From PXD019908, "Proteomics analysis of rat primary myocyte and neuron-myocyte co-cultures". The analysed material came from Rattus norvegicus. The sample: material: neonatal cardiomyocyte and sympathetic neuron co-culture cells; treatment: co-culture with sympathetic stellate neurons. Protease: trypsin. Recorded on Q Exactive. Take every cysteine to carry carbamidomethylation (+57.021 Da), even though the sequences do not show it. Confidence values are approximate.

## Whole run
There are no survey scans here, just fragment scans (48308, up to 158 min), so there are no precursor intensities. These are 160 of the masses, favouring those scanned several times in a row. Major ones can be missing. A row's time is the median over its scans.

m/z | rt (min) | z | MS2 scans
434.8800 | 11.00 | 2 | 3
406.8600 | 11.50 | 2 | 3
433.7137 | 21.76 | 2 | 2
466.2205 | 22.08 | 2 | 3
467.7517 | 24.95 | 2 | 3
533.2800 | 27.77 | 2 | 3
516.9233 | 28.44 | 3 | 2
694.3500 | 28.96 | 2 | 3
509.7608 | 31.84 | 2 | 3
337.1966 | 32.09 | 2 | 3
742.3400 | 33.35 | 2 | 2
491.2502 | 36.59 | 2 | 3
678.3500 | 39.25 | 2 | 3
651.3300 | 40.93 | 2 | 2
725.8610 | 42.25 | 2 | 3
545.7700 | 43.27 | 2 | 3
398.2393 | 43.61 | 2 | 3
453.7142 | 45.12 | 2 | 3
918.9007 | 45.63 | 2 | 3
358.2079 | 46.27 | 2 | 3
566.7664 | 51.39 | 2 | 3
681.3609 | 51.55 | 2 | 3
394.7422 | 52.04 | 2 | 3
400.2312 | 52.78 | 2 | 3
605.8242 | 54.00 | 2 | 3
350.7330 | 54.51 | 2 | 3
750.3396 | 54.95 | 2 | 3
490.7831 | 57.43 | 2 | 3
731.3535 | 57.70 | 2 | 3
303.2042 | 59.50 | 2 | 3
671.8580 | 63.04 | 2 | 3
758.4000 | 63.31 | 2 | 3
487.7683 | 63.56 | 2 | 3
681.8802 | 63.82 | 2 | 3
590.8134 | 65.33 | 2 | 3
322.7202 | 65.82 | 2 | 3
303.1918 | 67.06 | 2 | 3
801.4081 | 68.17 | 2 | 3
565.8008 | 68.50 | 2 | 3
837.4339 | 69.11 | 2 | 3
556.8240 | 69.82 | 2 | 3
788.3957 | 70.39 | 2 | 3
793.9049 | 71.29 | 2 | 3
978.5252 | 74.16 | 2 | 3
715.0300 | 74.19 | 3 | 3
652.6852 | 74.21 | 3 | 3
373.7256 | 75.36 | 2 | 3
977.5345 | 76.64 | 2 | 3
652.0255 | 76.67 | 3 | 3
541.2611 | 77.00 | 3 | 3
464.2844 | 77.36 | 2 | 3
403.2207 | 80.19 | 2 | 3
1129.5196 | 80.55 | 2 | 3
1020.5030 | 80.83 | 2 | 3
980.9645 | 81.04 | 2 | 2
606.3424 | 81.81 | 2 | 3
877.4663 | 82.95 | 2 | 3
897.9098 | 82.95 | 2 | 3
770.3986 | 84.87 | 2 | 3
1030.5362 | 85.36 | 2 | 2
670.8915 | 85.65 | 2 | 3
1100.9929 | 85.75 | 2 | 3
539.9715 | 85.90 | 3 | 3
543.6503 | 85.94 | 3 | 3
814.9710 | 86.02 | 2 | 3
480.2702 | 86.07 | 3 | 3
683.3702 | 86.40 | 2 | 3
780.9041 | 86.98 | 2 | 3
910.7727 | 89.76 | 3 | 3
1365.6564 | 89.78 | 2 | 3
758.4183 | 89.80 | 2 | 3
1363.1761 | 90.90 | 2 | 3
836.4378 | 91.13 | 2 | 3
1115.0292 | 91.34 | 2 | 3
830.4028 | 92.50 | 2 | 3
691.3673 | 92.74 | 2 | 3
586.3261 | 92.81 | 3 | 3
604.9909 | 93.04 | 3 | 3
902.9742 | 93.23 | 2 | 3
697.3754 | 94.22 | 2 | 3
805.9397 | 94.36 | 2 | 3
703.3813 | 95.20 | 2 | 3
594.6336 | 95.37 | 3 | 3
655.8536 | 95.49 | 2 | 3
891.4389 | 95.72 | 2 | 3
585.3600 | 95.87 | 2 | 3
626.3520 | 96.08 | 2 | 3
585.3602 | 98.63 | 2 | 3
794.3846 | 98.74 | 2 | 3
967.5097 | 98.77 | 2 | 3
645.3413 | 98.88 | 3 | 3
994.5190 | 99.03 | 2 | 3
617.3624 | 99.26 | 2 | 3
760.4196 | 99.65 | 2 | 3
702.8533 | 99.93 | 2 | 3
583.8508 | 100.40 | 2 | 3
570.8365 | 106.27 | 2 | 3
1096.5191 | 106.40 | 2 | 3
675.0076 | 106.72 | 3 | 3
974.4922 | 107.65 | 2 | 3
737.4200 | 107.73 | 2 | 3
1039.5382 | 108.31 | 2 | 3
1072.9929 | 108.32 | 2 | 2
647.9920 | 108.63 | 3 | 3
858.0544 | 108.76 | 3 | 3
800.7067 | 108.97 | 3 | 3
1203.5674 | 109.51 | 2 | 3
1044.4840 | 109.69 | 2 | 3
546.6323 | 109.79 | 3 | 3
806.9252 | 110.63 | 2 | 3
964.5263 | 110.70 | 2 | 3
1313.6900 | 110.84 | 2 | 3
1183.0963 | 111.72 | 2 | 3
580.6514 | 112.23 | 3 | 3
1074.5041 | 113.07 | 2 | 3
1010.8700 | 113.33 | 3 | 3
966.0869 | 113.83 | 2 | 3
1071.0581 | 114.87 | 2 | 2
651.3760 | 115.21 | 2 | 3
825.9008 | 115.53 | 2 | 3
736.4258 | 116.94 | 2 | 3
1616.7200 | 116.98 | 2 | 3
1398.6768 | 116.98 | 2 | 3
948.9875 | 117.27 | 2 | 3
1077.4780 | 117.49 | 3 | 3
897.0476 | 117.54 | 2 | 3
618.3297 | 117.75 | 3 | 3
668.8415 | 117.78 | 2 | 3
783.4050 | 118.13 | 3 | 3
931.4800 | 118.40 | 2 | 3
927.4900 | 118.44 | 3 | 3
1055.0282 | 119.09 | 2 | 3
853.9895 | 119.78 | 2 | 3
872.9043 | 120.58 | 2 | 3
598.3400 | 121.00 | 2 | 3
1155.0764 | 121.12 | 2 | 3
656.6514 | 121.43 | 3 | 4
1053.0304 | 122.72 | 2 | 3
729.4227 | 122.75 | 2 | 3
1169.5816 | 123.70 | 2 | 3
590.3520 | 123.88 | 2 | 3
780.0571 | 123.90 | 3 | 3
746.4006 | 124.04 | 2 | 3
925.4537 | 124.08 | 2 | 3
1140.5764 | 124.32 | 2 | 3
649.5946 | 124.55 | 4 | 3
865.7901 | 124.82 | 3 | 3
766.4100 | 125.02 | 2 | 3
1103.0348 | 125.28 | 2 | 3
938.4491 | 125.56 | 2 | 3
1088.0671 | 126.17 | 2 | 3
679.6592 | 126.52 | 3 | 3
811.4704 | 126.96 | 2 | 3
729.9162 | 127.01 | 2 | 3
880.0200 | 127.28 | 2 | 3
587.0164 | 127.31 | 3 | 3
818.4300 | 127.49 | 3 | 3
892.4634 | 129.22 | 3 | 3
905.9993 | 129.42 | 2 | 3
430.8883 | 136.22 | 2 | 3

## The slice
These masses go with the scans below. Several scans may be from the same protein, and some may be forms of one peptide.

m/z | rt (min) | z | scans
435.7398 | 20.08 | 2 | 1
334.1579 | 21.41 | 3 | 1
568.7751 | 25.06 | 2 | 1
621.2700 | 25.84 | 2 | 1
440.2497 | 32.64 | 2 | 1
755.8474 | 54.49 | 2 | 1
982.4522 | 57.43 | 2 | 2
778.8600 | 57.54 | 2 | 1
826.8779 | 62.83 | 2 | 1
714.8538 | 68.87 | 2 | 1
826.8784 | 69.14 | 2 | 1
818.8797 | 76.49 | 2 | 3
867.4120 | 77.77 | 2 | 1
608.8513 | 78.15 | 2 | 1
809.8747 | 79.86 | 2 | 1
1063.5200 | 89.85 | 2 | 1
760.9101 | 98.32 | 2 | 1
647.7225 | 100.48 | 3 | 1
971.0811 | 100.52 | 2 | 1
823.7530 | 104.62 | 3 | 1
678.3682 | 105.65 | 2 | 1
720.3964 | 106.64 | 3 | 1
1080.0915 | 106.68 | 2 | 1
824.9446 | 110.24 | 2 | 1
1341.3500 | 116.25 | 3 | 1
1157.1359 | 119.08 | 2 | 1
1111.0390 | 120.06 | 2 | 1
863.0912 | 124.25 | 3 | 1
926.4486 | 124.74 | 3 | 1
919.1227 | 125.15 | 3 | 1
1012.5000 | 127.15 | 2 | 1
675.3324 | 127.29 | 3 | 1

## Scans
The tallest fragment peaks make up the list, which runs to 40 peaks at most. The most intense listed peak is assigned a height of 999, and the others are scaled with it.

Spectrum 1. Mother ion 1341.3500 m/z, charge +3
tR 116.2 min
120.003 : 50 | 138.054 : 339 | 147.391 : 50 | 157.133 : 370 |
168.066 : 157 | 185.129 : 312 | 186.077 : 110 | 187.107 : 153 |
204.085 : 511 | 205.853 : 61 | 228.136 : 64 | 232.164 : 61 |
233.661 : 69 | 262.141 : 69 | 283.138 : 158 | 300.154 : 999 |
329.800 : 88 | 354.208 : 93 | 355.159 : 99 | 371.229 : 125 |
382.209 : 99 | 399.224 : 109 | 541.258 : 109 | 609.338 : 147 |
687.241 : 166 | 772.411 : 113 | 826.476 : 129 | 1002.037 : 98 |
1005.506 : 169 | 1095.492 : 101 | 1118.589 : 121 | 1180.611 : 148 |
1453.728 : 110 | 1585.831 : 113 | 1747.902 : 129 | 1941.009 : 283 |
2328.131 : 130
Labelled peaks: y(2) +DK at 262.141, y(10) at 1005.506, y(11) +I at 1118.589, y(15) at 1585.831, b(2) +AI at 185.129, b(3) +D at 300.154, b(4) +V at 399.224, y(3)-NH3++ at 187.107, a(2) at 157.133, a(4) at 371.229, int. GAV at 228.136, int. VPGQ at 382.209, int. PGQVQV at 609.338
Peptide: AIDVPGQVQVYELQPSNLEPEQPLQEIMGAVAADKDK as its M+2 isotope (55%)
Protein: BAG family molecular chaperone regulator 3 (Bag3, Q156J1), if the peptide is right

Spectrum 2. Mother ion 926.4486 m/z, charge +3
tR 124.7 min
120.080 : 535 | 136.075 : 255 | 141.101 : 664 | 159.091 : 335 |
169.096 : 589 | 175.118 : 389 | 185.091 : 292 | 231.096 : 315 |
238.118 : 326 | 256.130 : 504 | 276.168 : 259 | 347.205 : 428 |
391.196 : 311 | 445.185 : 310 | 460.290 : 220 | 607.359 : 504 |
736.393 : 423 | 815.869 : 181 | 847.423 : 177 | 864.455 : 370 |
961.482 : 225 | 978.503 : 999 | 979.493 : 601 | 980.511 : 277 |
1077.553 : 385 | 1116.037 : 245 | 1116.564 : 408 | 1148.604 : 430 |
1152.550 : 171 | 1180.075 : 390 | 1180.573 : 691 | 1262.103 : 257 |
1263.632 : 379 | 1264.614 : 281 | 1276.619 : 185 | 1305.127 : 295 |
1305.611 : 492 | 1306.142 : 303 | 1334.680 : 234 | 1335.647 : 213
Labelled peaks: y(1) +R at 175.118, y(2) +T at 276.168, y(3) +A at 347.205, y(4) +L at 460.290, y(5) +F at 607.359, y(6) +E at 736.393, y(7) +Q at 864.455, y(8) +N at 978.503, y(9) +V at 1077.553, y(10) +A at 1148.604, y(11) +D at 1263.632, y(12) +A at 1334.680, y(20)++ at 1116.037, y(22)++ +GA at 1180.075, y(24)++ +SY at 1305.127, b(2) +AP at 169.096, b(3) +S at 256.130, y(7)-NH3 at 847.423, y(8)-NH3 at 961.482, b(3)-H2O at 238.118, a(2) at 141.101, int. PS at 185.091, Imm-F at 120.080, Imm-Y at 136.075, y(22)++ iso1 at 1180.573
Peptide: APSYGAGELLDFSLADAVNQEFLATR and a sodium ion in place of a proton (+21.982 Da), position not fixed by the fragments (90%)
Protein: Desmin (Des, P48675)

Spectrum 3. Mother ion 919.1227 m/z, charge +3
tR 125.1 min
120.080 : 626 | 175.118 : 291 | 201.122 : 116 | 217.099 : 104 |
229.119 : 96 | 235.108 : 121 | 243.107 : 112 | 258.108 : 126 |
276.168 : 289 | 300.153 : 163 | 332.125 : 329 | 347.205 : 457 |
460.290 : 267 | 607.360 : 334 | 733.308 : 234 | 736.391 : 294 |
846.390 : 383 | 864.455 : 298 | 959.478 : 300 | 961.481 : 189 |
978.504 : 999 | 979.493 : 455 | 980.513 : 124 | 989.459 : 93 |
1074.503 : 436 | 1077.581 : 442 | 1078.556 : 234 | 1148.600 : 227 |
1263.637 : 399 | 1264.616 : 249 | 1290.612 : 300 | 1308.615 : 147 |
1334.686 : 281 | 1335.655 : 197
Compared with scan 2, this peptide measures about 21.98 Da lighter. Recurring here: scan 2's y(4), y(5), y(6), y(7), y(8), y(10), y(11) and y(12).
Labelled peaks: y(1) +R at 175.118, y(2) +T at 276.168, y(3) +A at 347.205, y(4) +L at 460.290, y(5) +F at 607.360, y(6) +E at 736.391, y(7) +Q at 864.455, y(8) +N at 978.504, y(9) +V at 1077.581, y(10) +A at 1148.600, y(11) +D at 1263.637, y(12) +A at 1334.686, b(8) at 733.308, b(9) +L at 846.390, b(10) +L at 959.478, b(11) +D at 1074.503, b(13) +FS at 1308.615, y(8)-NH3 at 961.481, b(13)-H2O at 1290.612, int. SL at 201.122, int. FS-H2O at 217.099, int. LD at 229.119, int. FS at 235.108, int. NQ at 243.107, int. QE at 258.108, Imm-F at 120.080
Peptide: APSYGAGELLDFSLADAVNQEFLATR (99%)
Protein: Desmin (Des, P48675)

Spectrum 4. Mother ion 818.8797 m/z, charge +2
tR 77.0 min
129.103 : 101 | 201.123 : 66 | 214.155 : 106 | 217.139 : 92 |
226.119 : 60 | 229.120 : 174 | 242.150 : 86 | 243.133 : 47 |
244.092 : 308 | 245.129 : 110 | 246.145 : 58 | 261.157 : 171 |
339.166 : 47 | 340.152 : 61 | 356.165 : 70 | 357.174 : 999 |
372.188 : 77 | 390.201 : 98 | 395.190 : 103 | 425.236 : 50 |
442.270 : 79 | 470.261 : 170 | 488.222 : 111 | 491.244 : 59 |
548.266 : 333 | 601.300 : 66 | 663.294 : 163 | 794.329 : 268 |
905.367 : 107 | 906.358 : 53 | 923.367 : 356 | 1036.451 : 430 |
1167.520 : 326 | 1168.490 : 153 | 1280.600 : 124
Labelled peaks: y(2) +NK at 261.157, y(3) +E at 390.201, y(4) +T at 491.244, y(5) +G at 548.266, y(6) +D at 663.294, y(7) +M at 794.329, y(8) +E at 923.367, y(9) +I at 1036.451, y(10) +M at 1167.520, y(11) +L at 1280.600, b(2) +ID at 229.120, b(3) +Q at 357.174, b(4) +L at 470.261, b(5) +M at 601.300, y(1)-H2O at 129.103, y(3)-H2O at 372.188, y(8)-H2O at 905.367, y(8)-NH3 at 906.358, b(3)-H2O at 339.166, b(3)-NH3 at 340.152, a(2) at 201.123, int. QL-CO at 214.155, int. LM-CO at 217.139, int. QL at 242.150, int. IE at 243.133, int. DQ at 244.092, int. LM at 245.129
Peptide: IDQLMIEMDGTENK (99%)
Protein: Alpha-enolase (Eno1, P04764)

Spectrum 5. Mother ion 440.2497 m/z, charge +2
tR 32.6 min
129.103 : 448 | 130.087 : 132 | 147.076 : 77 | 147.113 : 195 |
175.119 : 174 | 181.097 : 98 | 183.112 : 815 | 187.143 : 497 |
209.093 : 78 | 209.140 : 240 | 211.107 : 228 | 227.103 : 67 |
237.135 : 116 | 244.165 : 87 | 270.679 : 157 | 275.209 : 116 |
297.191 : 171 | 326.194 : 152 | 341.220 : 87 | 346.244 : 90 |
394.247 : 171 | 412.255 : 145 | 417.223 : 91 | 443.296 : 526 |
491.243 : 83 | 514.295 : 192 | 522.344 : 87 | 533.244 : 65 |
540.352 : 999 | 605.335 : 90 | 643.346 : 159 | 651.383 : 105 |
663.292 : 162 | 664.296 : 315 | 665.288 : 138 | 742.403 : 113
Labelled peaks: y(1) +K at 147.113, y(2) +K at 275.209, y(3) +A at 346.244, y(4) +P at 443.296, y(5) +P at 540.352, y(5)++ at 270.679, b(2) +[Gln->pyro-Glu]-QV at 211.107, y(1)-H2O at 129.103, y(1)-NH3 at 130.087, y(6)-H2O at 651.383, y(6)-H2O++ at 326.194, a(2) at 183.112, int. EP-H2O at 209.093, int. EP at 227.103, int. PAK at 297.191, int. PPAK at 394.247
Peptide: [Gln->pyro-Glu]-QVEPPAKK (99%)
Protein: Elongation factor 1-delta (Eef1d, Q68FR9)

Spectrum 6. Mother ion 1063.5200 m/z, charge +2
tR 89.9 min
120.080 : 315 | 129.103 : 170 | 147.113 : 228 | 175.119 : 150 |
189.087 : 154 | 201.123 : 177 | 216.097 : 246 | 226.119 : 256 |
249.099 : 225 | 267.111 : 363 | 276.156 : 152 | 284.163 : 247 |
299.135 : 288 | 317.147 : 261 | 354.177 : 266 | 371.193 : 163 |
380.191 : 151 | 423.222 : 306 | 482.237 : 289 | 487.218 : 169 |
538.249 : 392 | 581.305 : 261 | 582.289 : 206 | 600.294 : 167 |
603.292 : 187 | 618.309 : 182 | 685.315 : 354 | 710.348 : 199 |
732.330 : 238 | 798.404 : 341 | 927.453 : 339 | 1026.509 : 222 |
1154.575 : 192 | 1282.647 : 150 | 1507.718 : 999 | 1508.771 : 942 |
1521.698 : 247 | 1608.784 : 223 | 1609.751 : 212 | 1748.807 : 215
Labelled peaks: none made
Peptide: no reliable match

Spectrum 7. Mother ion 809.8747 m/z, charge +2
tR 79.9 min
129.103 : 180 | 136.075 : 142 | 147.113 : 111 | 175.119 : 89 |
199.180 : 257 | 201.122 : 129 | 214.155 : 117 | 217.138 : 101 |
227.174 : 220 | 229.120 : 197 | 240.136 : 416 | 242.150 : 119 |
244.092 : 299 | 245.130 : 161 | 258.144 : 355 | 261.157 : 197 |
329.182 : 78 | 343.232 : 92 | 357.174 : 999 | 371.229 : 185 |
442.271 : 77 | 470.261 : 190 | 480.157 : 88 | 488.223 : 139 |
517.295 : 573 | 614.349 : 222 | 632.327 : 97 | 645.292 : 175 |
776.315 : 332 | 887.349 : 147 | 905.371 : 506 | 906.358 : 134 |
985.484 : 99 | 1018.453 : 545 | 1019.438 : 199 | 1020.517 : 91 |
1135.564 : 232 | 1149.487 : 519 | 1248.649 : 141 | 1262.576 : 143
Compared with scan 4, this peptide measures about 18.01 Da lighter. Shared peaks include scan 4's b(2), b(3), b(4) and y(2). Shifted by that mass: that scan's y(6) to 645.292, y(7) to 776.315, y(8) to 905.371, y(9) to 1018.453, y(10) to 1149.487.
Labelled peaks: y(1) +K at 147.113, y(2) +N at 261.157, y(6) at 645.292, y(7) +M at 776.315, y(8) +E at 905.371, y(9) +I at 1018.453, y(10) +M at 1149.487, y(11) +L at 1262.576, b(2) +ID at 229.120, b(3) +Q at 357.174, b(4) +L at 470.261, y(1)-H2O at 129.103, y(8)-H2O at 887.349, a(2) at 201.122, a(3) at 329.182, int. QL-CO at 214.155, int. LM-CO at 217.138, int. QL at 242.150, int. DQ at 244.092, int. LM at 245.130
Peptide: IDQLMIEMD[Dehydrated]GTENK (75%); IDQLMIEMDGT[Dehydrated]ENK (5%); IDQLMIEMDGTE[Dehydrated]NK (5%)
The doubt is over which residue is modified.
Protein: Alpha-enolase (Eno1, P04764)

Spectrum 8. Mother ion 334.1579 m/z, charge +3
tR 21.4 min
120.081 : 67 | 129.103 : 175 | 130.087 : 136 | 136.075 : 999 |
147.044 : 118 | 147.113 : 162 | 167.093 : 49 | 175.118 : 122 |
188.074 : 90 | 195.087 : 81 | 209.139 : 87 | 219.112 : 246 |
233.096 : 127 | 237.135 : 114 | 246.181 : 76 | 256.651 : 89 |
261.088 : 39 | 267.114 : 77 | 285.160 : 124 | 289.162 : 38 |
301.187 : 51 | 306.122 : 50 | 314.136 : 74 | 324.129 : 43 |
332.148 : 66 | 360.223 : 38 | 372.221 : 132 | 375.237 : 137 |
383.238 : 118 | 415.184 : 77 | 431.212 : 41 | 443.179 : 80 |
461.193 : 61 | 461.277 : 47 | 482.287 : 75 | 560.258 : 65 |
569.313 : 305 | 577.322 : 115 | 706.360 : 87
Labelled peaks: y(1) +K at 147.113, y(2) +V at 246.181, y(3) +H at 383.238, y(5) +GH at 577.322, y(5)++ at 289.162, y(6) +E at 706.360, y(1)-H2O at 129.103, y(1)-NH3 at 130.087, a(2) at 267.114, int. EGH-H2O at 306.122, int. EGH at 324.129, int. GHH at 332.148, int. GHHV at 431.212, Imm-Y at 136.075
Peptide: YMEGHHVK (90%)
Protein: Mitochondrial import inner membrane translocase subunit TIM50 (Timm50, A6J9H7)

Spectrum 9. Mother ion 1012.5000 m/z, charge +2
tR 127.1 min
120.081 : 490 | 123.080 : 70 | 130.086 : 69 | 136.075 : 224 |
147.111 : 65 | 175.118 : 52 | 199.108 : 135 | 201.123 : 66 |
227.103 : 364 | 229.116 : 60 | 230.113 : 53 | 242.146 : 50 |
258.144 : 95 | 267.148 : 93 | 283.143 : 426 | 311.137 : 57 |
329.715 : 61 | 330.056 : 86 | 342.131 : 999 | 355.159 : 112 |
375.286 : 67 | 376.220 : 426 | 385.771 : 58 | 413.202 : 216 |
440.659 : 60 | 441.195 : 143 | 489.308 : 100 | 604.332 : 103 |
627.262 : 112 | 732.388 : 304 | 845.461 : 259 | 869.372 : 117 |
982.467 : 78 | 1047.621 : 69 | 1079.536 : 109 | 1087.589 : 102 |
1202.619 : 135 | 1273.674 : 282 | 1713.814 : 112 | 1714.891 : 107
Labelled peaks: y(1) +K at 147.111, y(3) +TQ at 376.220, y(4) +I at 489.308, y(5) +D at 604.332, y(6) +Q at 732.388, y(7) +I at 845.461, y(9) +EL at 1087.589, y(10) +D at 1202.619, y(11) +A at 1273.674, b(2) +FY at 311.137, y(1)-NH3 at 130.086, y(2)-NH3 at 258.144, a(2) at 283.143, int. PE-CO at 199.108, int. DI-CO at 201.123, int. PE at 227.103, int. DI at 229.116, int. TQ at 230.113, int. PED at 342.131, int. PEDV at 441.195, int. PEDVAD at 627.262, Imm-F at 120.081, Imm-Y at 136.075
Peptide: FYPEDVADELIQDITQK (99%)
Protein: Ezrin (Ezr, P31977)

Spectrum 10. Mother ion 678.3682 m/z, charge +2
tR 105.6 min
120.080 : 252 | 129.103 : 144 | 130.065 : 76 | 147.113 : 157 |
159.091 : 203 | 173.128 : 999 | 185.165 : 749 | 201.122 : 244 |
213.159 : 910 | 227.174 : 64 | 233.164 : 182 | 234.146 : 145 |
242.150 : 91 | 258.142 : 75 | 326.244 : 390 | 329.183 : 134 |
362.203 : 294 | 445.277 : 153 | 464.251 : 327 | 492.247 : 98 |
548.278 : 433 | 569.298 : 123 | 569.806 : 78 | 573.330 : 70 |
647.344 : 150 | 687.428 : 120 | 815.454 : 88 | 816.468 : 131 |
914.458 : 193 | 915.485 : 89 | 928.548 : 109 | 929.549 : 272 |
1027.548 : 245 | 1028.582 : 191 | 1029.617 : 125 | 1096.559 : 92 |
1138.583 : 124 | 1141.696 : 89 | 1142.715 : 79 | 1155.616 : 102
Labelled peaks: y(1) +K at 147.113, y(2) +S at 234.146, y(4) +GA at 362.203, y(5) +W at 548.278, y(6) +V at 647.344, y(9) +D[Dehydrated]GL at 914.458, y(10) +L at 1027.548, y(11) +Q at 1155.616, b(2) +SI at 201.122, b(3) +Q at 329.183, y(1)-H2O at 129.103, y(11)-NH3 at 1138.583, y(11)-H2O++ at 569.298, y(11)-NH3++ at 569.806, a(2) at 173.128, int. LV-CO at 185.165, int. LV at 213.159, int. IQ at 242.150, Imm-W at 159.091
Peptide: SIQLD[Dehydrated]GLVWGASK (85%)
Protein: Elongation factor 1-delta (Eef1d, Q68FR9)

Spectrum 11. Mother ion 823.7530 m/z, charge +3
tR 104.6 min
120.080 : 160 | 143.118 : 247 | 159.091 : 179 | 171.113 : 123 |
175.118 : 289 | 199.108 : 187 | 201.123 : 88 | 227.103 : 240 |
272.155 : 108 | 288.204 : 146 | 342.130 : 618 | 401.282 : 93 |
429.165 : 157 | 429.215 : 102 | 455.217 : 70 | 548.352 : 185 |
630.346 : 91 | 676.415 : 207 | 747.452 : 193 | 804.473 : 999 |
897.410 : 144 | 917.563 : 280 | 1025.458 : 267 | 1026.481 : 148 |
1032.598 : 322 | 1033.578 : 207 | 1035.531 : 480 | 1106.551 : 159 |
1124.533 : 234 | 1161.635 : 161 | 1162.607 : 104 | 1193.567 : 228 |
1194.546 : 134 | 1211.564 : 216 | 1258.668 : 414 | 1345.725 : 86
Labelled peaks: y(1) +R at 175.118, y(2) +I at 288.204, y(3) +L at 401.282, y(4) +F at 548.352, y(5) +Q at 676.415, y(6) +A at 747.452, y(7) +G at 804.473, y(8) +L at 917.563, y(9) +D at 1032.598, y(10) +E at 1161.635, y(11) +P at 1258.668, y(12) +S at 1345.725, b(2) +GL at 171.113, b(8) at 897.410, b(9) +Q at 1025.458, b(10) +V at 1124.533, b(11) +S at 1211.564, b(10)-H2O at 1106.551, b(11)-H2O at 1193.567, b(11)-NH3 at 1194.546, b(19)-NH3++ at 1026.481, a(2) at 143.118, int. PE-CO at 199.108, int. PE at 227.103, int. PED at 342.130, int. PEDL at 455.217, Imm-F at 120.080
Peptide: GLTMLDHEQVSPEDLGAQFLIR (99%)
Protein: SUMO-activating enzyme subunit 1 (Sae1, Q6AXQ0)

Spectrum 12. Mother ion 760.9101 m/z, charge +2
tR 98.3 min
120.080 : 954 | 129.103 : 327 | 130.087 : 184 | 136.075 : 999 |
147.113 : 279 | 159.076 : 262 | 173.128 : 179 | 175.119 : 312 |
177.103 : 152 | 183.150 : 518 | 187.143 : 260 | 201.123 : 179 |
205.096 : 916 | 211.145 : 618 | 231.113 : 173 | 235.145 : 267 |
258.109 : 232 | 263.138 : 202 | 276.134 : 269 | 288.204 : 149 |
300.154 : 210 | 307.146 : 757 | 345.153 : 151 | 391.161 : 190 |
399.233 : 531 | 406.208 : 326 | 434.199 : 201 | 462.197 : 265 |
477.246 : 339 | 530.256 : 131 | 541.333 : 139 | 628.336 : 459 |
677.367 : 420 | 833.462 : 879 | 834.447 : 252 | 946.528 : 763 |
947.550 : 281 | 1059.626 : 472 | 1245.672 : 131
Labelled peaks: y(1) +K at 147.113, y(2) +C at 307.146, y(3) +V at 406.208, y(4) +A at 477.246, y(6) +SL at 677.367, y(8) +GV at 833.462, y(9) +L at 946.528, y(10) +I at 1059.626, y(12) +N[Deamidated]A at 1245.672, b(2) +FG at 205.096, b(3) +A at 276.134, b(4) +N[Deamidated] at 391.161, b(5) +A at 462.197, y(1)-H2O at 129.103, y(1)-NH3 at 130.087, a(2) at 177.103, a(5) at 434.199, int. SL-CO at 173.128, int. SL at 201.123, int. AN[Deamidated]A at 258.109, int. N[Deamidated]AI at 300.154, Imm-F at 120.080
Peptide: FGAN[Deamidated]AILGVSLAVCK (99%)
Protein: Alpha-enolase (Eno1, P04764) (or a close relative)

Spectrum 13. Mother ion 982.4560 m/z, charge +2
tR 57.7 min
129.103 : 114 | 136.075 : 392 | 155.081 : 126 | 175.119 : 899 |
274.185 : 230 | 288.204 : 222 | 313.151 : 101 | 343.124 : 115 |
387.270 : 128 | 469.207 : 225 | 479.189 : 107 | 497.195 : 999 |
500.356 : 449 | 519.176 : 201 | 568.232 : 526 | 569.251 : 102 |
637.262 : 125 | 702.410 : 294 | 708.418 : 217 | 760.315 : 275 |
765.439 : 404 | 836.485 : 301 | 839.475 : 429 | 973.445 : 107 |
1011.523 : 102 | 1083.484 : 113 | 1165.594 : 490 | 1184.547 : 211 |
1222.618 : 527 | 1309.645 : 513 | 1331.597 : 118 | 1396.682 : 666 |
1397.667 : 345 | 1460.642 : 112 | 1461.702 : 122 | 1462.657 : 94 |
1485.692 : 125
Labelled peaks: y(1) +R at 175.119, y(2) +V at 274.185, y(3) +I at 387.270, y(4) +L at 500.356, y(6) +SD at 702.410, y(7) +H at 839.475, y(9) +GD at 1011.523, y(11) +PG at 1165.594, y(12) +G at 1222.618, y(13) +S at 1309.645, y(14) +S at 1396.682, b(4) at 343.124, b(6) +PG at 497.195, b(7) +A at 568.232, b(6)-H2O at 479.189, b(8)-H2O at 637.262, p-H2O++ at 973.445, int. GP at 155.081, int. PGAS at 313.151
Peptide: [Gln->pyro-Glu]-QSSGPGASSGPGGDHSDLIVR (99%)
Protein: a variant or close relative of Elongation factor 1-delta (Eef1d, Q68FR9)

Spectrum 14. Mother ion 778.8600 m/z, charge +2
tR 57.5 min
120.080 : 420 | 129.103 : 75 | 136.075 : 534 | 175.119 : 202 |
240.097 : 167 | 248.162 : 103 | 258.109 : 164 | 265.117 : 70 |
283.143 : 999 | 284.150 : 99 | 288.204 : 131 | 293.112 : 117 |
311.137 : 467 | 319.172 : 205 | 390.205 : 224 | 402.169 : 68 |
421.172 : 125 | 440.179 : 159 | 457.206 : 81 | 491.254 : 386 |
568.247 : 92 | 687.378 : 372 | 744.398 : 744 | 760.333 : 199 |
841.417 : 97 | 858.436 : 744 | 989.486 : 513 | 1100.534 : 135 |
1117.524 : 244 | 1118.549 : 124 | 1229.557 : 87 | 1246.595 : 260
Labelled peaks: y(1) +R at 175.119, y(3) +GS at 319.172, y(4) +A at 390.205, y(5) +T at 491.254, y(7) +PV at 687.378, y(8) +G at 744.398, y(9) +N at 858.436, y(10) +M at 989.486, y(11) +Q at 1117.524, y(12) +E at 1246.595, b(2) +FY at 311.137, b(3) +E at 440.179, b(4) +Q at 568.247, y(9)-NH3 at 841.417, y(11)-NH3 at 1100.534, y(12)-NH3 at 1229.557, a(2) at 283.143, int. EQ-H2O at 240.097, int. EQ at 258.109, int. YE-CO at 265.117, int. YE at 293.112, int. YEQ at 421.172, Imm-F at 120.080, Imm-Y at 136.075
Peptide: FYEQMNGPVTAGSR (99%)
Protein: Elongation factor 1-delta (Eef1d, Q68FR9)

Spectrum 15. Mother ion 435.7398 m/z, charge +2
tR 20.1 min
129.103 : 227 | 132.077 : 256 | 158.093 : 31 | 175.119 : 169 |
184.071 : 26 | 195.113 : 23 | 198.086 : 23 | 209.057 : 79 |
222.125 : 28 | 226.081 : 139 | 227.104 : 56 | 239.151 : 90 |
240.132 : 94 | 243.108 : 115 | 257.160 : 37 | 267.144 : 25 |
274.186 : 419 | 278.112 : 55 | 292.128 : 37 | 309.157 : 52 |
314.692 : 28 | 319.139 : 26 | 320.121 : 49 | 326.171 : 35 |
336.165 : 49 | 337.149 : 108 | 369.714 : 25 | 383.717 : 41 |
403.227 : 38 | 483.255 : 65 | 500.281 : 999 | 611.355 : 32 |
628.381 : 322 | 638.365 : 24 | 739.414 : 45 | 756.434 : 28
Labelled peaks: y(1) +R at 175.119, y(2) +V at 274.186, y(3) +E at 403.227, y(4) +P at 500.281, y(5) +K at 628.381, y(5)++ at 314.692, y(6) +Q at 756.434, b(2) +NQ at 243.108, y(1)-NH3 at 158.093, y(2)-NH3 at 257.160, y(4)-NH3 at 483.255, y(5)-NH3 at 611.355, y(6)-NH3 at 739.414, y(6)-H2O++ at 369.714, b(2)-NH3 at 226.081, int. PEV at 326.171
Peptide: NQKPEVR (90%)
Protein: Large ribosomal subunit protein eL24 (Rpl24, P83732)

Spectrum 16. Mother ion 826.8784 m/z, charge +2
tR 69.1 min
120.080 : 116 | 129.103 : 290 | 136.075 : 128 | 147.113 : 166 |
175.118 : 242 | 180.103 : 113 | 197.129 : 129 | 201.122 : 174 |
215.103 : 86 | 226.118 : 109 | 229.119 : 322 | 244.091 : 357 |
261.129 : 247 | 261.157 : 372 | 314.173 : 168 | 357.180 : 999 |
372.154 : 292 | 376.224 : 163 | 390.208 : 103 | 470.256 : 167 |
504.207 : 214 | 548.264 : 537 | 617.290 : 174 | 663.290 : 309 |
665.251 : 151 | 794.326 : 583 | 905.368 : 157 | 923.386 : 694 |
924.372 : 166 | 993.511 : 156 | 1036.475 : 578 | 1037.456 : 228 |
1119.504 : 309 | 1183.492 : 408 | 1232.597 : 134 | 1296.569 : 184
Against scan 4, the neutral mass is about 16.00 Da heavier. Shared peaks include that scan's b(2), b(3), b(4), y(2), y(5), y(6), y(7) and y(8). Moved by the same mass: scan 4's b(5) to 617.290, y(10) to 1183.492, y(11) to 1296.569.
Labelled peaks: y(1) +K at 147.113, y(2) +N at 261.157, y(5) +GTE at 548.264, y(6) +D at 663.290, y(7) +M at 794.326, y(8) +E at 923.386, y(9) +I at 1036.475, y(10) +M[Oxidation] at 1183.492, y(11) +L at 1296.569, b(2) +ID at 229.119, b(3) +Q at 357.180, b(4) +L at 470.256, b(5) +M[Oxidation] at 617.290, y(1)-H2O at 129.103, y(8)-H2O at 905.368, a(2) at 201.122, int. DQ at 244.091, int. DQLM[Oxidation] at 504.207
Peptide: IDQLM[Oxidation]IEMDGTENK (99%)
Protein: Alpha-enolase (Eno1, P04764)

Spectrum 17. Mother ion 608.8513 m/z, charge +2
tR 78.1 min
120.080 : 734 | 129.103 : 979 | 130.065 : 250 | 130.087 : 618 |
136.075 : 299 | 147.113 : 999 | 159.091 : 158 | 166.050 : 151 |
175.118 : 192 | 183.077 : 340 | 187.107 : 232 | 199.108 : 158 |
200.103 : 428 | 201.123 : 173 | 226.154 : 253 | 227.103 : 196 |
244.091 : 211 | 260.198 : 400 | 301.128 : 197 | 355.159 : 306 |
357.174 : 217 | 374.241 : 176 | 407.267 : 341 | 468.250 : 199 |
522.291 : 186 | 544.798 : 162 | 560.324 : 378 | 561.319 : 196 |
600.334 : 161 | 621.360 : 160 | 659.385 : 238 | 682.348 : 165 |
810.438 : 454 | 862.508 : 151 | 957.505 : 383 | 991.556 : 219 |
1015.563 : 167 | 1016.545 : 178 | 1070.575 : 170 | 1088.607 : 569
Labelled peaks: y(1) +K at 147.113, y(2) +L at 260.198, y(3) +F at 407.267, y(4) +D at 522.291, y(5) +V at 621.360, y(7) +QI at 862.508, y(8) +E at 991.556, y(9) +P at 1088.607, y(9)++ at 544.798, b(2) +KP at 226.154, b(7) at 810.438, b(8) +F at 957.505, b(9) +L at 1070.575, y(1)-H2O at 129.103, y(1)-NH3 at 130.087, p-NH3++ at 600.334, int. PE-CO at 199.108, int. PE at 227.103, int. PEQ at 355.159, Imm-F at 120.080
Peptide: KPEQIVDFLK (99%)
Protein: Protein phosphatase 6, regulatory subunit 3 (Ppp6r3, A0ABK0LZ23)

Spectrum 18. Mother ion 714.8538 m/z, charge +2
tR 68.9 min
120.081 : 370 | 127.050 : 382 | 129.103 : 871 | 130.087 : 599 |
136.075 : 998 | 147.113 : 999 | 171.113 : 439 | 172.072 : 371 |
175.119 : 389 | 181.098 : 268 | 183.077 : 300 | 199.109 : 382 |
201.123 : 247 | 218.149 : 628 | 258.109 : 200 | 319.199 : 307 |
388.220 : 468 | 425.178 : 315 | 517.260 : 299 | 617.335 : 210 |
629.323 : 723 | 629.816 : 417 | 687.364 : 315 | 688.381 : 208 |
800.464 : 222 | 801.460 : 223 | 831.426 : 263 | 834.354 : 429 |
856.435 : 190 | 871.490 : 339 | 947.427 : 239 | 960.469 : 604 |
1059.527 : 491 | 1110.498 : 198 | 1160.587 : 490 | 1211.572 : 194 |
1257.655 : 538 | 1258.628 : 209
Labelled peaks: y(1) +K at 147.113, y(2) +A at 218.149, y(3) +T at 319.199, y(7) at 831.426, y(8) +E at 960.469, y(9) +V at 1059.527, y(10) +T at 1160.587, y(11) +P at 1257.655, y(11)++ at 629.323, b(2) +GN at 172.072, b(8) at 834.354, b(9) +L at 947.427, b(10) +Y at 1110.498, b(11) +T at 1211.572, y(1)-H2O at 129.103, y(1)-NH3 at 130.087, y(2)-NH3 at 201.123, int. PT-CO at 171.113, int. PT-H2O at 181.098, int. PT at 199.109, Imm-Y at 136.075
Peptide: GNPTVEVDLYTAK + a sodium ion in place of a proton (+21.982 Da) (site open) (90%)
Protein: Alpha-enolase (Eno1, P04764)

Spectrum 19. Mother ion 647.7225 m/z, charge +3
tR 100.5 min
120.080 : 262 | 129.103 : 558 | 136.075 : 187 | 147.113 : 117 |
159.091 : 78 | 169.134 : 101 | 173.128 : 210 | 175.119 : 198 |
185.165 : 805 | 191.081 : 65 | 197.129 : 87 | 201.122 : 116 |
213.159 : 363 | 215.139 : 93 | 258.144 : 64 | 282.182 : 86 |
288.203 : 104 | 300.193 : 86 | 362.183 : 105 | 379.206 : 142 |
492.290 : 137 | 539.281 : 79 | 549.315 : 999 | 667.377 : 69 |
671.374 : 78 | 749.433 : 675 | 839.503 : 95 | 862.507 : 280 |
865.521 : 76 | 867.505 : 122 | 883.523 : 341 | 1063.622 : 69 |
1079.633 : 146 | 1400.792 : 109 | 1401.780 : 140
Labelled peaks: y(1) +R at 175.119, y(3) +FG at 379.206, y(4) +L at 492.290, y(5) +G at 549.315, y(7) +TV at 749.433, y(8) +L at 862.507, y(14) at 1400.792, b(2) +LV at 213.159, b(3) +S at 300.193, b(9) at 883.523, b(11) +PV at 1079.633, y(3)-NH3 at 362.183, b(3)-H2O at 282.182, b(9)-H2O at 865.521, a(2) at 185.165, int. PV-CO at 169.134, int. SL-CO at 173.128, int. PV at 197.129, int. SL at 201.122, int. LT at 215.139, int. TVG at 258.144, int. PTSGPV at 539.281, Imm-F at 120.080
Peptide: LVSLKPTSGPVLTVGLFGR (99%)
Protein: Pantetheinase (Vnn1, F7FPD6)

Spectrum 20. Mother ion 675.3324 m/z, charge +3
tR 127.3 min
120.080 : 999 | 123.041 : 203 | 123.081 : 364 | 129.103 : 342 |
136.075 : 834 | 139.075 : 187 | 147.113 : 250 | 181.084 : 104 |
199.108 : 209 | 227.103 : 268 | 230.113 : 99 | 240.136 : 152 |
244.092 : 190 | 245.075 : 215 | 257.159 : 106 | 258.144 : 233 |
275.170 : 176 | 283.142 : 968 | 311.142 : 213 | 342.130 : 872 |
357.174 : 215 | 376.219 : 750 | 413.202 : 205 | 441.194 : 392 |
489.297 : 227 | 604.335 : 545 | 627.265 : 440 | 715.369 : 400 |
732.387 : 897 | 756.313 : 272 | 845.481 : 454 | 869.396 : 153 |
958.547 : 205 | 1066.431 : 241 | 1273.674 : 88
Same neutral mass as scan 9, at another charge and at about the same time. Shared peaks include that scan's b(2), y(1), y(3), y(4), y(5), y(6) and y(11).
Labelled peaks: y(1) +K at 147.113, y(2) +Q at 275.170, y(3) +T at 376.219, y(4) +I at 489.297, y(5) +D at 604.335, y(6) +Q at 732.387, y(7) +I at 845.481, y(8) +L at 958.547, y(11) +ADE at 1273.674, b(2) +FY at 311.142, b(9) at 1066.431, y(1)-H2O at 129.103, y(2)-H2O at 257.159, y(2)-NH3 at 258.144, y(6)-NH3 at 715.369, a(2) at 283.142, int. PE-CO at 199.108, int. PE at 227.103, int. TQ at 230.113, int. QD at 244.092, int. ED at 245.075, int. PED at 342.130, int. IQD at 357.174, int. PEDVAD at 627.265, Imm-F at 120.080, Imm-Y at 136.075
Peptide: FYPEDVADELIQDITQK (99%)
Protein: Ezrin (Ezr, P31977)

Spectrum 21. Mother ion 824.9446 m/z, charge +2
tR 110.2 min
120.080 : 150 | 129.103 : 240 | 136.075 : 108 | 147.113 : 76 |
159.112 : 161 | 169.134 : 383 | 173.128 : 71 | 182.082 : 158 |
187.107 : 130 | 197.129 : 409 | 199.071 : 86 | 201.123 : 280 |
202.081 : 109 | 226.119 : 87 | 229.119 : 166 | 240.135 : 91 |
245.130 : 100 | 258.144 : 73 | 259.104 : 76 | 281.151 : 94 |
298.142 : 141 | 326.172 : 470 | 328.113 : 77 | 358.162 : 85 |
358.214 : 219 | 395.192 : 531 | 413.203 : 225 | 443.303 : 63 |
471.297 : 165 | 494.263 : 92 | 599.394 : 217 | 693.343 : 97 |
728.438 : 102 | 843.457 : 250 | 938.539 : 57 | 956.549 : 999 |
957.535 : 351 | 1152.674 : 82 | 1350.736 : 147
Labelled peaks: y(1) +Y at 182.082, y(2) +V at 281.151, y(6) at 693.343, b(2) +DL at 229.119, b(3) +E at 358.162, b(7) at 843.457, b(8) +L at 956.549, b(10) +PV at 1152.674, b(8)-H2O at 938.539, b(12)-H2O at 1350.736, a(2) at 201.123, int. PVE at 326.172, int. PFL at 358.214, int. PVES at 413.203, int. PFLL at 471.297, Imm-F at 120.080, Imm-Y at 136.075
Peptide: DLEKPFLLPVESVY (99%)
Protein: Elongation factor Tu, mitochondrial (Tufm, P85834)

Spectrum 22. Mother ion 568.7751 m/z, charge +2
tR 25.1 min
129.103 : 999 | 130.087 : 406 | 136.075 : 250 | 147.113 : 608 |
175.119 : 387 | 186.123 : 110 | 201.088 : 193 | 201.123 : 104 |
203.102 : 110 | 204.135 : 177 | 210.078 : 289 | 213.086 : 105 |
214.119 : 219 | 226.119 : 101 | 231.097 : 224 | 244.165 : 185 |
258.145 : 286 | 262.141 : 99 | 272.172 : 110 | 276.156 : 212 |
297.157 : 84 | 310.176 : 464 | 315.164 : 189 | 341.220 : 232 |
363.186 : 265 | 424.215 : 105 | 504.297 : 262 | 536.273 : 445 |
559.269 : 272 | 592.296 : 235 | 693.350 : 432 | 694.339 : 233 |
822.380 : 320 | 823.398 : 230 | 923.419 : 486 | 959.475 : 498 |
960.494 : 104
Labelled peaks: y(1) +K at 147.113, y(2) +D at 262.141, y(3) +T at 363.186, y(5) +TQ at 592.296, y(6) +T at 693.350, y(7) +E at 822.380, y(8) +T at 923.419, b(3) +GGV at 214.119, b(4) +T at 315.164, y(1)-H2O at 129.103, y(1)-NH3 at 130.087, b(4)-H2O at 297.157, a(3) at 186.123, int. GVT at 258.145
Peptide: GGVTETTQTDK (99%)
Protein: BAG family molecular chaperone regulator 3 (Bag3, Q156J1)

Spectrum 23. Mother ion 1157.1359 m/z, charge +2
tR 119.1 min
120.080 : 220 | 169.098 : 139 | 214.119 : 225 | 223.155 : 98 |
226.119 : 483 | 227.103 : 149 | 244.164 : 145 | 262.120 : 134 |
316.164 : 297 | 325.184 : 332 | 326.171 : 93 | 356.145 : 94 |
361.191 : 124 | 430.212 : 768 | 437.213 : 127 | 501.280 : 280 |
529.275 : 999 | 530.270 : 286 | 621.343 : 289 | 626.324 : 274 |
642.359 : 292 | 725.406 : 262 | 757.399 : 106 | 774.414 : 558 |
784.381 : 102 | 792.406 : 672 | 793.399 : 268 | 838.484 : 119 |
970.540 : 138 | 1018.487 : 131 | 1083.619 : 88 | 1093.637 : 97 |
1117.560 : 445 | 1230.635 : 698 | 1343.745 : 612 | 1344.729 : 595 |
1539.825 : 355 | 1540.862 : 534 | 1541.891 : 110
Labelled peaks: y(7) at 774.414, y(9) +PV at 970.540, y(10) +L at 1083.619, b(4) at 437.213, b(6) +LA at 621.343, b(8) +GN at 792.406, b(10) +PE at 1018.487, b(11) +V at 1117.560, b(12) +I at 1230.635, b(13) +L at 1343.745, b(15) +PV at 1539.825, y(7)-NH3 at 757.399, a(2) at 223.155, int. PAF at 316.164, int. PEV at 326.171, int. PAFNV at 529.275, int. PAFNVI at 642.359, Imm-F at 120.080
Peptide: HIADLAGNPEVILPVPAFNVIN (90%)
Protein: Alpha-enolase (Eno1, P04764)

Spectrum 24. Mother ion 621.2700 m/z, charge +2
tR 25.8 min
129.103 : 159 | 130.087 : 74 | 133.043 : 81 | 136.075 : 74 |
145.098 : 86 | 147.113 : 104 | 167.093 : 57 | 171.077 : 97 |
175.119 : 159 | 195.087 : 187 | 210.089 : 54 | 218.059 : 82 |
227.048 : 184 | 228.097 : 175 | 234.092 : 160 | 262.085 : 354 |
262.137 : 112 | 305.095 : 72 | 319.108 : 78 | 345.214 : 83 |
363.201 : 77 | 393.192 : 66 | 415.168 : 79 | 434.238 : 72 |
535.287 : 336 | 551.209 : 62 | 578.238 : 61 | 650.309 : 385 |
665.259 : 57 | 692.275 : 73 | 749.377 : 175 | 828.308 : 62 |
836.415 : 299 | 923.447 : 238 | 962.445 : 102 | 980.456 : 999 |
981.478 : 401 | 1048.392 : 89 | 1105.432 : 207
Labelled peaks: y(1) +R at 175.119, y(3) +ST at 363.201, y(4) +A at 434.238, y(5) +T at 535.287, y(6) +D at 650.309, y(7) +V at 749.377, y(8) +S at 836.415, y(9) +S at 923.447, y(10) +G at 980.456, b(2) +TC at 262.085, b(3) +G at 319.108, y(10)-H2O at 962.445, a(2) at 234.092, int. CG at 218.059, int. CGS at 305.095, Imm-C(cam) at 133.043
Peptide: TCGSSVDTASTR (90%)
Protein: Pantetheinase (Vnn1, F7FPD6)
Probably mixed in: HGGYYNCEDK (2+), giving y(1) at 147.113, b(2) at 195.087, b(5) at 578.238, y(5) at 665.259, b(6) at 692.275, y(9) at 1105.432

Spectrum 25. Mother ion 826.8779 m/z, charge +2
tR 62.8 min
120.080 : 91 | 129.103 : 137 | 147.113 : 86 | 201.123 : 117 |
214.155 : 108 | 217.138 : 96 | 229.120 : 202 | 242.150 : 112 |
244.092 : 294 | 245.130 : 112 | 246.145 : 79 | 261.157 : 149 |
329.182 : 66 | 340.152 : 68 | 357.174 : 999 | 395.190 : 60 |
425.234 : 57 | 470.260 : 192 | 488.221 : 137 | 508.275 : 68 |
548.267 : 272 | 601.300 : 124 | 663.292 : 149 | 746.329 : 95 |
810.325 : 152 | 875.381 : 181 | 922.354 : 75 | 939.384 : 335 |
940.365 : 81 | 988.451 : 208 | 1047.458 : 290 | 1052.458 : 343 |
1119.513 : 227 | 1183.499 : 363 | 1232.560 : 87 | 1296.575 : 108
Same precursor as scan 16, but 6 min earlier. A modification may sit on another residue here, which would move the fragments between the two sites. Recurring here: scan 16's b(3), b(4), y(1), y(2), y(5), y(6), y(10) and y(11).
Labelled peaks: y(1) +K at 147.113, y(2) +N at 261.157, y(5) +GTE at 548.267, y(6) +D at 663.292, y(7) +M[Oxidation] at 810.325, y(8) +E at 939.384, y(9) +I at 1052.458, y(10) +M at 1183.499, y(11) +L at 1296.575, b(2) +ID at 229.120, b(3) +Q at 357.174, b(4) +L at 470.260, b(5) +M at 601.300, y(1)-H2O at 129.103, y(7)-CH4SO at 746.329, y(8)-NH3 at 922.354, y(9)-CH4SO at 988.451, b(3)-NH3 at 340.152, a(2) at 201.123, a(3) at 329.182, int. QL-CO at 214.155, int. LM-CO at 217.138, int. QL at 242.150, int. DQ at 244.092, int. LM at 245.130, int. DQLM at 488.221
Peptide: IDQLMIEM[Oxidation]DGTENK (99%)
Protein: Alpha-enolase (Eno1, P04764)

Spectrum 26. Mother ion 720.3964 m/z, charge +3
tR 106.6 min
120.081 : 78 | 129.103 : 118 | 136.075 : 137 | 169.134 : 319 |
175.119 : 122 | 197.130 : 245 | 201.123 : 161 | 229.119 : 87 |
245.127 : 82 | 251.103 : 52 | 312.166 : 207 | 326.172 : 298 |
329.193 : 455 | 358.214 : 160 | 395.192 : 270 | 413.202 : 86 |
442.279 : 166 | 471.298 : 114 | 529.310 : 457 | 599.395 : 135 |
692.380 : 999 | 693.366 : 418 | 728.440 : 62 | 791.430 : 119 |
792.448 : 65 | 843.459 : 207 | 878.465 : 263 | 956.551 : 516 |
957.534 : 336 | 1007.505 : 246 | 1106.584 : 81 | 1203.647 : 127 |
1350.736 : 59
Relative to scan 21, the neutral mass is about 510.29 Da heavier. Shared peaks include scan 21's b(2), b(7) and b(8). Moved by the same mass: scan 21's y(1) to 692.380 (y(6) here), y(2) to 791.430 (y(7) here), y(6) to 1203.647 (y(11) here).
Labelled peaks: y(1) +R at 175.119, y(3) +PG at 329.193, y(4) +I at 442.279, y(5) +S at 529.310, y(6) +Y at 692.380, y(7) +V at 791.430, y(8) +S at 878.465, y(9) +E at 1007.505, y(10) +V at 1106.584, y(11) +P at 1203.647, b(2) +DL at 229.119, b(7) at 843.459, b(8) +L at 956.551, y(3)-NH3 at 312.166, y(17)-NH3++ at 957.534, b(12)-H2O at 1350.736, a(2) at 201.123, int. PV-CO at 169.134, int. PV at 197.130, int. PF at 245.127, int. YS at 251.103, int. PVE at 326.172, int. PFL at 358.214, int. PVES at 413.202, int. PFLL at 471.298, Imm-F at 120.081, Imm-Y at 136.075
Peptide: DLEKPFLLPVESVYSIPGR (99%)
Protein: Elongation factor Tu, mitochondrial (Tufm, P85834)

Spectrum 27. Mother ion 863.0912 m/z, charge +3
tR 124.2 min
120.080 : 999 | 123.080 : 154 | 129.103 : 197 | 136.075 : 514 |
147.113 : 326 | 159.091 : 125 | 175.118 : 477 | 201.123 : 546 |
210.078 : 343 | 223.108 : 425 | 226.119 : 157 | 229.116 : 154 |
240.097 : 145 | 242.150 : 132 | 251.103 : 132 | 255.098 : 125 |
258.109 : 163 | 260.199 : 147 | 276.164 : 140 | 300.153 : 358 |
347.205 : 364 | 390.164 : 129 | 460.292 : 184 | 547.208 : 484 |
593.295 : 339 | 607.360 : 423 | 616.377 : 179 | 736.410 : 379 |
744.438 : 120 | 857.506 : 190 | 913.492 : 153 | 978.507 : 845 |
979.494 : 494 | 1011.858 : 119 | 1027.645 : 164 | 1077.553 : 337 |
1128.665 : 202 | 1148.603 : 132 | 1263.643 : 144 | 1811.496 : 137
Relative to scan 3, this peptide measures about 168.09 Da lighter. The peaks in common include scan 3's y(1), y(2), y(3), y(4), y(5), y(8), y(10) and y(11).
Labelled peaks: y(1) +R at 175.118, y(2) +T at 276.164, y(3) +A at 347.205, y(4) +L at 460.292, y(5) +F at 607.360, y(6) +E at 736.410, y(8) +NQ at 978.507, y(9) +V at 1077.553, y(10) +A at 1148.603, y(11) +D at 1263.643, b(2) +SY at 251.103, b(6)-H2O at 547.208, a(2) at 223.108, int. SL at 201.123, int. QE-H2O at 240.097, int. QE at 258.109, Imm-F at 120.080, Imm-Y at 136.075
Peptide: SYGAGELLDFSLADAVNQEFLATR (90%)
Protein: Desmin (Des, P48675)

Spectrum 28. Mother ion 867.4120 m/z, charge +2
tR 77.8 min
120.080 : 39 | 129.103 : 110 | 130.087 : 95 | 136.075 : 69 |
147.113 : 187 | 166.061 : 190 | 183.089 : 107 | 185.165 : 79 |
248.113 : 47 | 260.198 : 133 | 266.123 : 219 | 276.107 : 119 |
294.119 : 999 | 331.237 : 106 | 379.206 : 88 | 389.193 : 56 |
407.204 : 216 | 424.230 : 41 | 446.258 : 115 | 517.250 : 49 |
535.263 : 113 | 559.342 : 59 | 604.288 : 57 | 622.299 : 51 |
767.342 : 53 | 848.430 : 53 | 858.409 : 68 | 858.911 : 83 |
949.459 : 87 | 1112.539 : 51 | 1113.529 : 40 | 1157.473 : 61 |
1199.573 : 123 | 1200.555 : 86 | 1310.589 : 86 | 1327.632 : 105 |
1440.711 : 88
Labelled peaks: y(1) +K at 147.113, y(2) +L at 260.198, y(3) +A at 331.237, y(4) +D at 446.258, y(5) +I at 559.342, y(7) +CE at 848.430, y(8) +T at 949.459, y(9) +Y at 1112.539, y(10) +S at 1199.573, y(11) +Q at 1327.632, y(12) +I at 1440.711, b(1) +[Formyl]-H at 166.061, b(2) +Q at 294.119, b(3) +I at 407.204, b(4) +Q at 535.263, b(5) +S at 622.299, y(1)-H2O at 129.103, y(1)-NH3 at 130.087, y(11)-NH3 at 1310.589, b(2)-H2O at 276.107, b(3)-H2O at 389.193, b(4)-H2O at 517.250, b(5)-H2O at 604.288, b(6)-H2O at 767.342, b(9)-H2O at 1157.473, a(2) at 266.123, a(3) at 379.206, p-H2O++ at 858.409, p-NH3++ at 858.911, Imm-Y at 136.075
Peptide: [Formyl]-HQIQSYTCEIDALK (90%)
Protein: Desmin (Des, P48675)

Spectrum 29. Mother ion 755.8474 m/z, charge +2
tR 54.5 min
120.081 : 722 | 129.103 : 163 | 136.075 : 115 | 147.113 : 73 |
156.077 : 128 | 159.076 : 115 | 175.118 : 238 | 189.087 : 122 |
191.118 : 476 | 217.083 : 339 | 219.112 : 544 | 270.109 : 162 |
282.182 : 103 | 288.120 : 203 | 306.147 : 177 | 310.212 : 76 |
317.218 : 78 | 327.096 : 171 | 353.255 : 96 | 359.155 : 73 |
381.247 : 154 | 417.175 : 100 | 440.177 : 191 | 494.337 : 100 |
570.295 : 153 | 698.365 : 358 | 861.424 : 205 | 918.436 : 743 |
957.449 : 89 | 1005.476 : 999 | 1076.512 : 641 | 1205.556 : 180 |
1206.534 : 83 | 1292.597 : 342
Labelled peaks: y(1) +R at 175.118, y(5) at 570.295, y(6) +Q at 698.365, y(7) +Y at 861.424, y(8) +G at 918.436, y(9) +S at 1005.476, y(10) +A at 1076.512, y(11) +E at 1205.556, y(12) +S at 1292.597, b(2) +FA at 219.112, b(3) +S at 306.147, b(4)-H2O at 417.175, a(2) at 191.118, int. AS at 159.076, int. SE-CO at 189.087, int. SE at 217.083, int. ASE-H2O at 270.109, int. ASE at 288.120, int. ASEA at 359.155, Imm-F at 120.081, Imm-Y at 136.075
Peptide: FASEASGYQD[Dehydrated]NIAR (85%)
Protein: Desmin (Des, P48675)

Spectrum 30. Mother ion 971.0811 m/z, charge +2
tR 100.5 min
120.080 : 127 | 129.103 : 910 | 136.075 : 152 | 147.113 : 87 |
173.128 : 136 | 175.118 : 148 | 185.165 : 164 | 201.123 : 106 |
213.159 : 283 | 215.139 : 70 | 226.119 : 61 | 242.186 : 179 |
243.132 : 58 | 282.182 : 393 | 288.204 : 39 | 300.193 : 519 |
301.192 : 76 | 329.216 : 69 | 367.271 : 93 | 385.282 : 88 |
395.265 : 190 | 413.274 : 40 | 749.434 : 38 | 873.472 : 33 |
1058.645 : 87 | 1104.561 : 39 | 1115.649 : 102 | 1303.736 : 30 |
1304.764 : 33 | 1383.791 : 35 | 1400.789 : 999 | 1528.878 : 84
Same neutral mass as scan 19, in a different charge state and at about the same time. The peaks in common include that scan's b(2), b(3), y(1), y(7) and y(14).
Labelled peaks: y(1) +R at 175.118, y(7) at 749.434, y(10) +PVL at 1058.645, y(11) +G at 1115.649, y(13) +TS at 1303.736, y(14) +P at 1400.789, y(15) +K at 1528.878, b(2) +LV at 213.159, b(3) +S at 300.193, b(4) +L at 413.274, b(3)-H2O at 282.182, b(4)-H2O at 395.265, a(2) at 185.165, a(4) at 385.282, int. SL-CO at 173.128, int. SL at 201.123, int. LT at 215.139, int. LK at 242.186, int. SLK at 329.216, Imm-F at 120.080
Peptide: LVSLKPTSGPVLTVGLFGR (99%)
Protein: Pantetheinase (Vnn1, F7FPD6)

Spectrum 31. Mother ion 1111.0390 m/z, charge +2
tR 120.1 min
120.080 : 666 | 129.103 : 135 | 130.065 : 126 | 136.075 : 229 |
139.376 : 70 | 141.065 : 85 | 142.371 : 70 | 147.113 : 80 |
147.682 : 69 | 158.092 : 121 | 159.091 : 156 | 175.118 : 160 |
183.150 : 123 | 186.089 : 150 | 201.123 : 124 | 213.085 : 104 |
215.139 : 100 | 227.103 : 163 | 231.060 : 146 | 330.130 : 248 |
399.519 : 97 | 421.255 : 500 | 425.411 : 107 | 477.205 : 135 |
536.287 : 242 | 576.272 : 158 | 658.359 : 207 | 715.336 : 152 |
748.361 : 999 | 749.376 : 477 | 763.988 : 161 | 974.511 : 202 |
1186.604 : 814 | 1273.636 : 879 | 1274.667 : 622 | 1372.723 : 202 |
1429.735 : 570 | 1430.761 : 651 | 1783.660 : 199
Labelled peaks: y(1) +R at 175.118, y(3) +FV at 421.255, y(4) +D at 536.287, y(6) +PD at 748.361, y(10) at 1186.604, y(11) +S at 1273.636, y(12) +V at 1372.723, y(13) +G at 1429.735, b(2) +N[Deamidated]D at 231.060, b(3) +V at 330.130, b(4) +F at 477.205, y(1)-NH3 at 158.092, int. SL at 201.123, int. PD at 213.085, Imm-F at 120.080
Peptide: N[Deamidated]DVFDSLGVSPDLLPDDFVR (98%)
Protein: SUMO-activating enzyme subunit 1 (Sae1, Q6AXQ0)

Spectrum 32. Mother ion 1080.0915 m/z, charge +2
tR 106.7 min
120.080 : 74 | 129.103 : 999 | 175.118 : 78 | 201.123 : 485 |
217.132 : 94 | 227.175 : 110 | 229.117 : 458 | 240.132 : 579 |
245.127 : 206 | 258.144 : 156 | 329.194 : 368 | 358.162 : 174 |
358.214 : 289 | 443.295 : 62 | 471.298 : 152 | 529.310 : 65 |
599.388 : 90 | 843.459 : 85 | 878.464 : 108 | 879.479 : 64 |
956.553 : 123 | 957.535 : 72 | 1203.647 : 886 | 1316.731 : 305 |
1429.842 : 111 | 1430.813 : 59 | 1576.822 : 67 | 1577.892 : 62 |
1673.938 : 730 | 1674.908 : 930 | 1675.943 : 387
Same neutral mass as scan 26, at another charge and at about the same time. Shared peaks include scan 26's b(2), b(7), b(8), y(1), y(3), y(5), y(8) and y(11).
Labelled peaks: y(1) +R at 175.118, y(3) +PG at 329.194, y(5) +SI at 529.310, y(8) +SVY at 878.464, y(11) +PVE at 1203.647, y(12) +L at 1316.731, y(15) +PFL at 1673.938, b(2) +DL at 229.117, b(3) +E at 358.162, b(7) at 843.459, b(8) +L at 956.553, y(17)-NH3++ at 957.535, a(2) at 201.123, int. PF-CO at 217.132, int. LL at 227.175, int. EK-H2O at 240.132, int. PF at 245.127, int. EK at 258.144, int. PFL at 358.214, int. PFLL at 471.298, Imm-F at 120.080
Peptide: DLEKPFLLPVESVYSIPGR (99%)
Protein: Elongation factor Tu, mitochondrial (Tufm, P85834)

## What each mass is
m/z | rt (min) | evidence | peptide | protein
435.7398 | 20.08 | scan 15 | NQKPEVR | Rpl24
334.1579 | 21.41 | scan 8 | YMEGHHVK | Timm50
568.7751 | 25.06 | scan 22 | GGVTETTQTDK | Bag3
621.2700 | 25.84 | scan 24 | TCGSSVDTASTR | Vnn1
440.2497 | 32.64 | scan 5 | [Gln->pyro-Glu]-QVEPPAKK | Eef1d
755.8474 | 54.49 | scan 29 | FASEASGYQD[Dehydrated]NIAR | Des
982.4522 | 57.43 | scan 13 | [Gln->pyro-Glu]-QSSGPGASSGPGGDHSDLIVR | a variant or close relative of Eef1d
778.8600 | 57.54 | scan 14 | FYEQMNGPVTAGSR | Eef1d
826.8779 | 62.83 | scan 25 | IDQLMIEM[Oxidation]DGTENK | Eno1
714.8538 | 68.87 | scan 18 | GNPTVEVDLYTAK, carrying a sodium ion in place of a proton (+21.982 Da) at an undetermined site | Eno1
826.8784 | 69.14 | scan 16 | IDQLM[Oxidation]IEMDGTENK | Eno1
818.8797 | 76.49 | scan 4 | IDQLMIEMDGTENK | Eno1
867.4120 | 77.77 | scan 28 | [Formyl]-HQIQSYTCEIDALK | Des
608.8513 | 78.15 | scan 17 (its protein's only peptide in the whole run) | KPEQIVDFLK | Ppp6r3 (rests on one peptide)
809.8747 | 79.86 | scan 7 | IDQLMIEMD[Dehydrated]GTENK (site uncertain) | Eno1
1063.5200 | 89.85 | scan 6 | unlabelled | -
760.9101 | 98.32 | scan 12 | FGAN[Deamidated]AILGVSLAVCK | Eno1 (or a close relative)
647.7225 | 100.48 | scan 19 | LVSLKPTSGPVLTVGLFGR | Vnn1
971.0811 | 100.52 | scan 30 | LVSLKPTSGPVLTVGLFGR | Vnn1
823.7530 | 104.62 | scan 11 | GLTMLDHEQVSPEDLGAQFLIR | Sae1
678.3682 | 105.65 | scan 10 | SIQLD[Dehydrated]GLVWGASK | Eef1d
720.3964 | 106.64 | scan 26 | DLEKPFLLPVESVYSIPGR | Tufm
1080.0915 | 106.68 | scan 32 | DLEKPFLLPVESVYSIPGR | Tufm
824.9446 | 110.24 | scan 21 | DLEKPFLLPVESVY | Tufm
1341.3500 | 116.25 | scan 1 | AIDVPGQVQVYELQPSNLEPEQPLQEIMGAVAADKDK as its M+2 isotope (uncertain) | Bag3, if the peptide is right
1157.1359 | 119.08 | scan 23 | HIADLAGNPEVILPVPAFNVIN | Eno1
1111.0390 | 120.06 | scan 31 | N[Deamidated]DVFDSLGVSPDLLPDDFVR | Sae1
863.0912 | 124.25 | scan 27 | SYGAGELLDFSLADAVNQEFLATR | Des
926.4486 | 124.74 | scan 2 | APSYGAGELLDFSLADAVNQEFLATR and a sodium ion in place of a proton (+21.982 Da), position not fixed by the fragments | Des
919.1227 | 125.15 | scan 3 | APSYGAGELLDFSLADAVNQEFLATR | Des
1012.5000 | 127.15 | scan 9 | FYPEDVADELIQDITQK | Ezr
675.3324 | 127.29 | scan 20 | FYPEDVADELIQDITQK | Ezr

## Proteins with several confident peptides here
- Scans 2, 3, 27, 28 and 29: 4 peptides of Desmin (Des, P48675). These scans cover residues 79-104, 325-338 and 355-368 of its 469 residues.
- Scans 4, 7, 12, 16, 18, 23 and 25: 4 peptides of Alpha-enolase (Eno1, P04764). These scans cover residues 16-28, 90-103, 106-120 and 133-154 of its 434 residues. 1 of the peptides could also come from a close relative.
- Scans 5, 10, 13 and 14: 4 peptides of Elongation factor 1-delta (Eef1d, Q68FR9) or of its close relatives.
- Scans 11 and 31: 2 peptides of SUMO-activating enzyme subunit 1 (Sae1, Q6AXQ0). These scans cover residues 65-86 and 277-296 of its 349 residues.
- Scans 19, 24 and 30: 2 peptides of Pantetheinase (Vnn1, F7FPD6). These scans cover residues 411-422 and 461-479 of its 512 residues.
- Scans 21, 26 and 32: 2 peptides of Elongation factor Tu, mitochondrial (Tufm, P85834). These scans cover residues 253-271 of its 452 residues.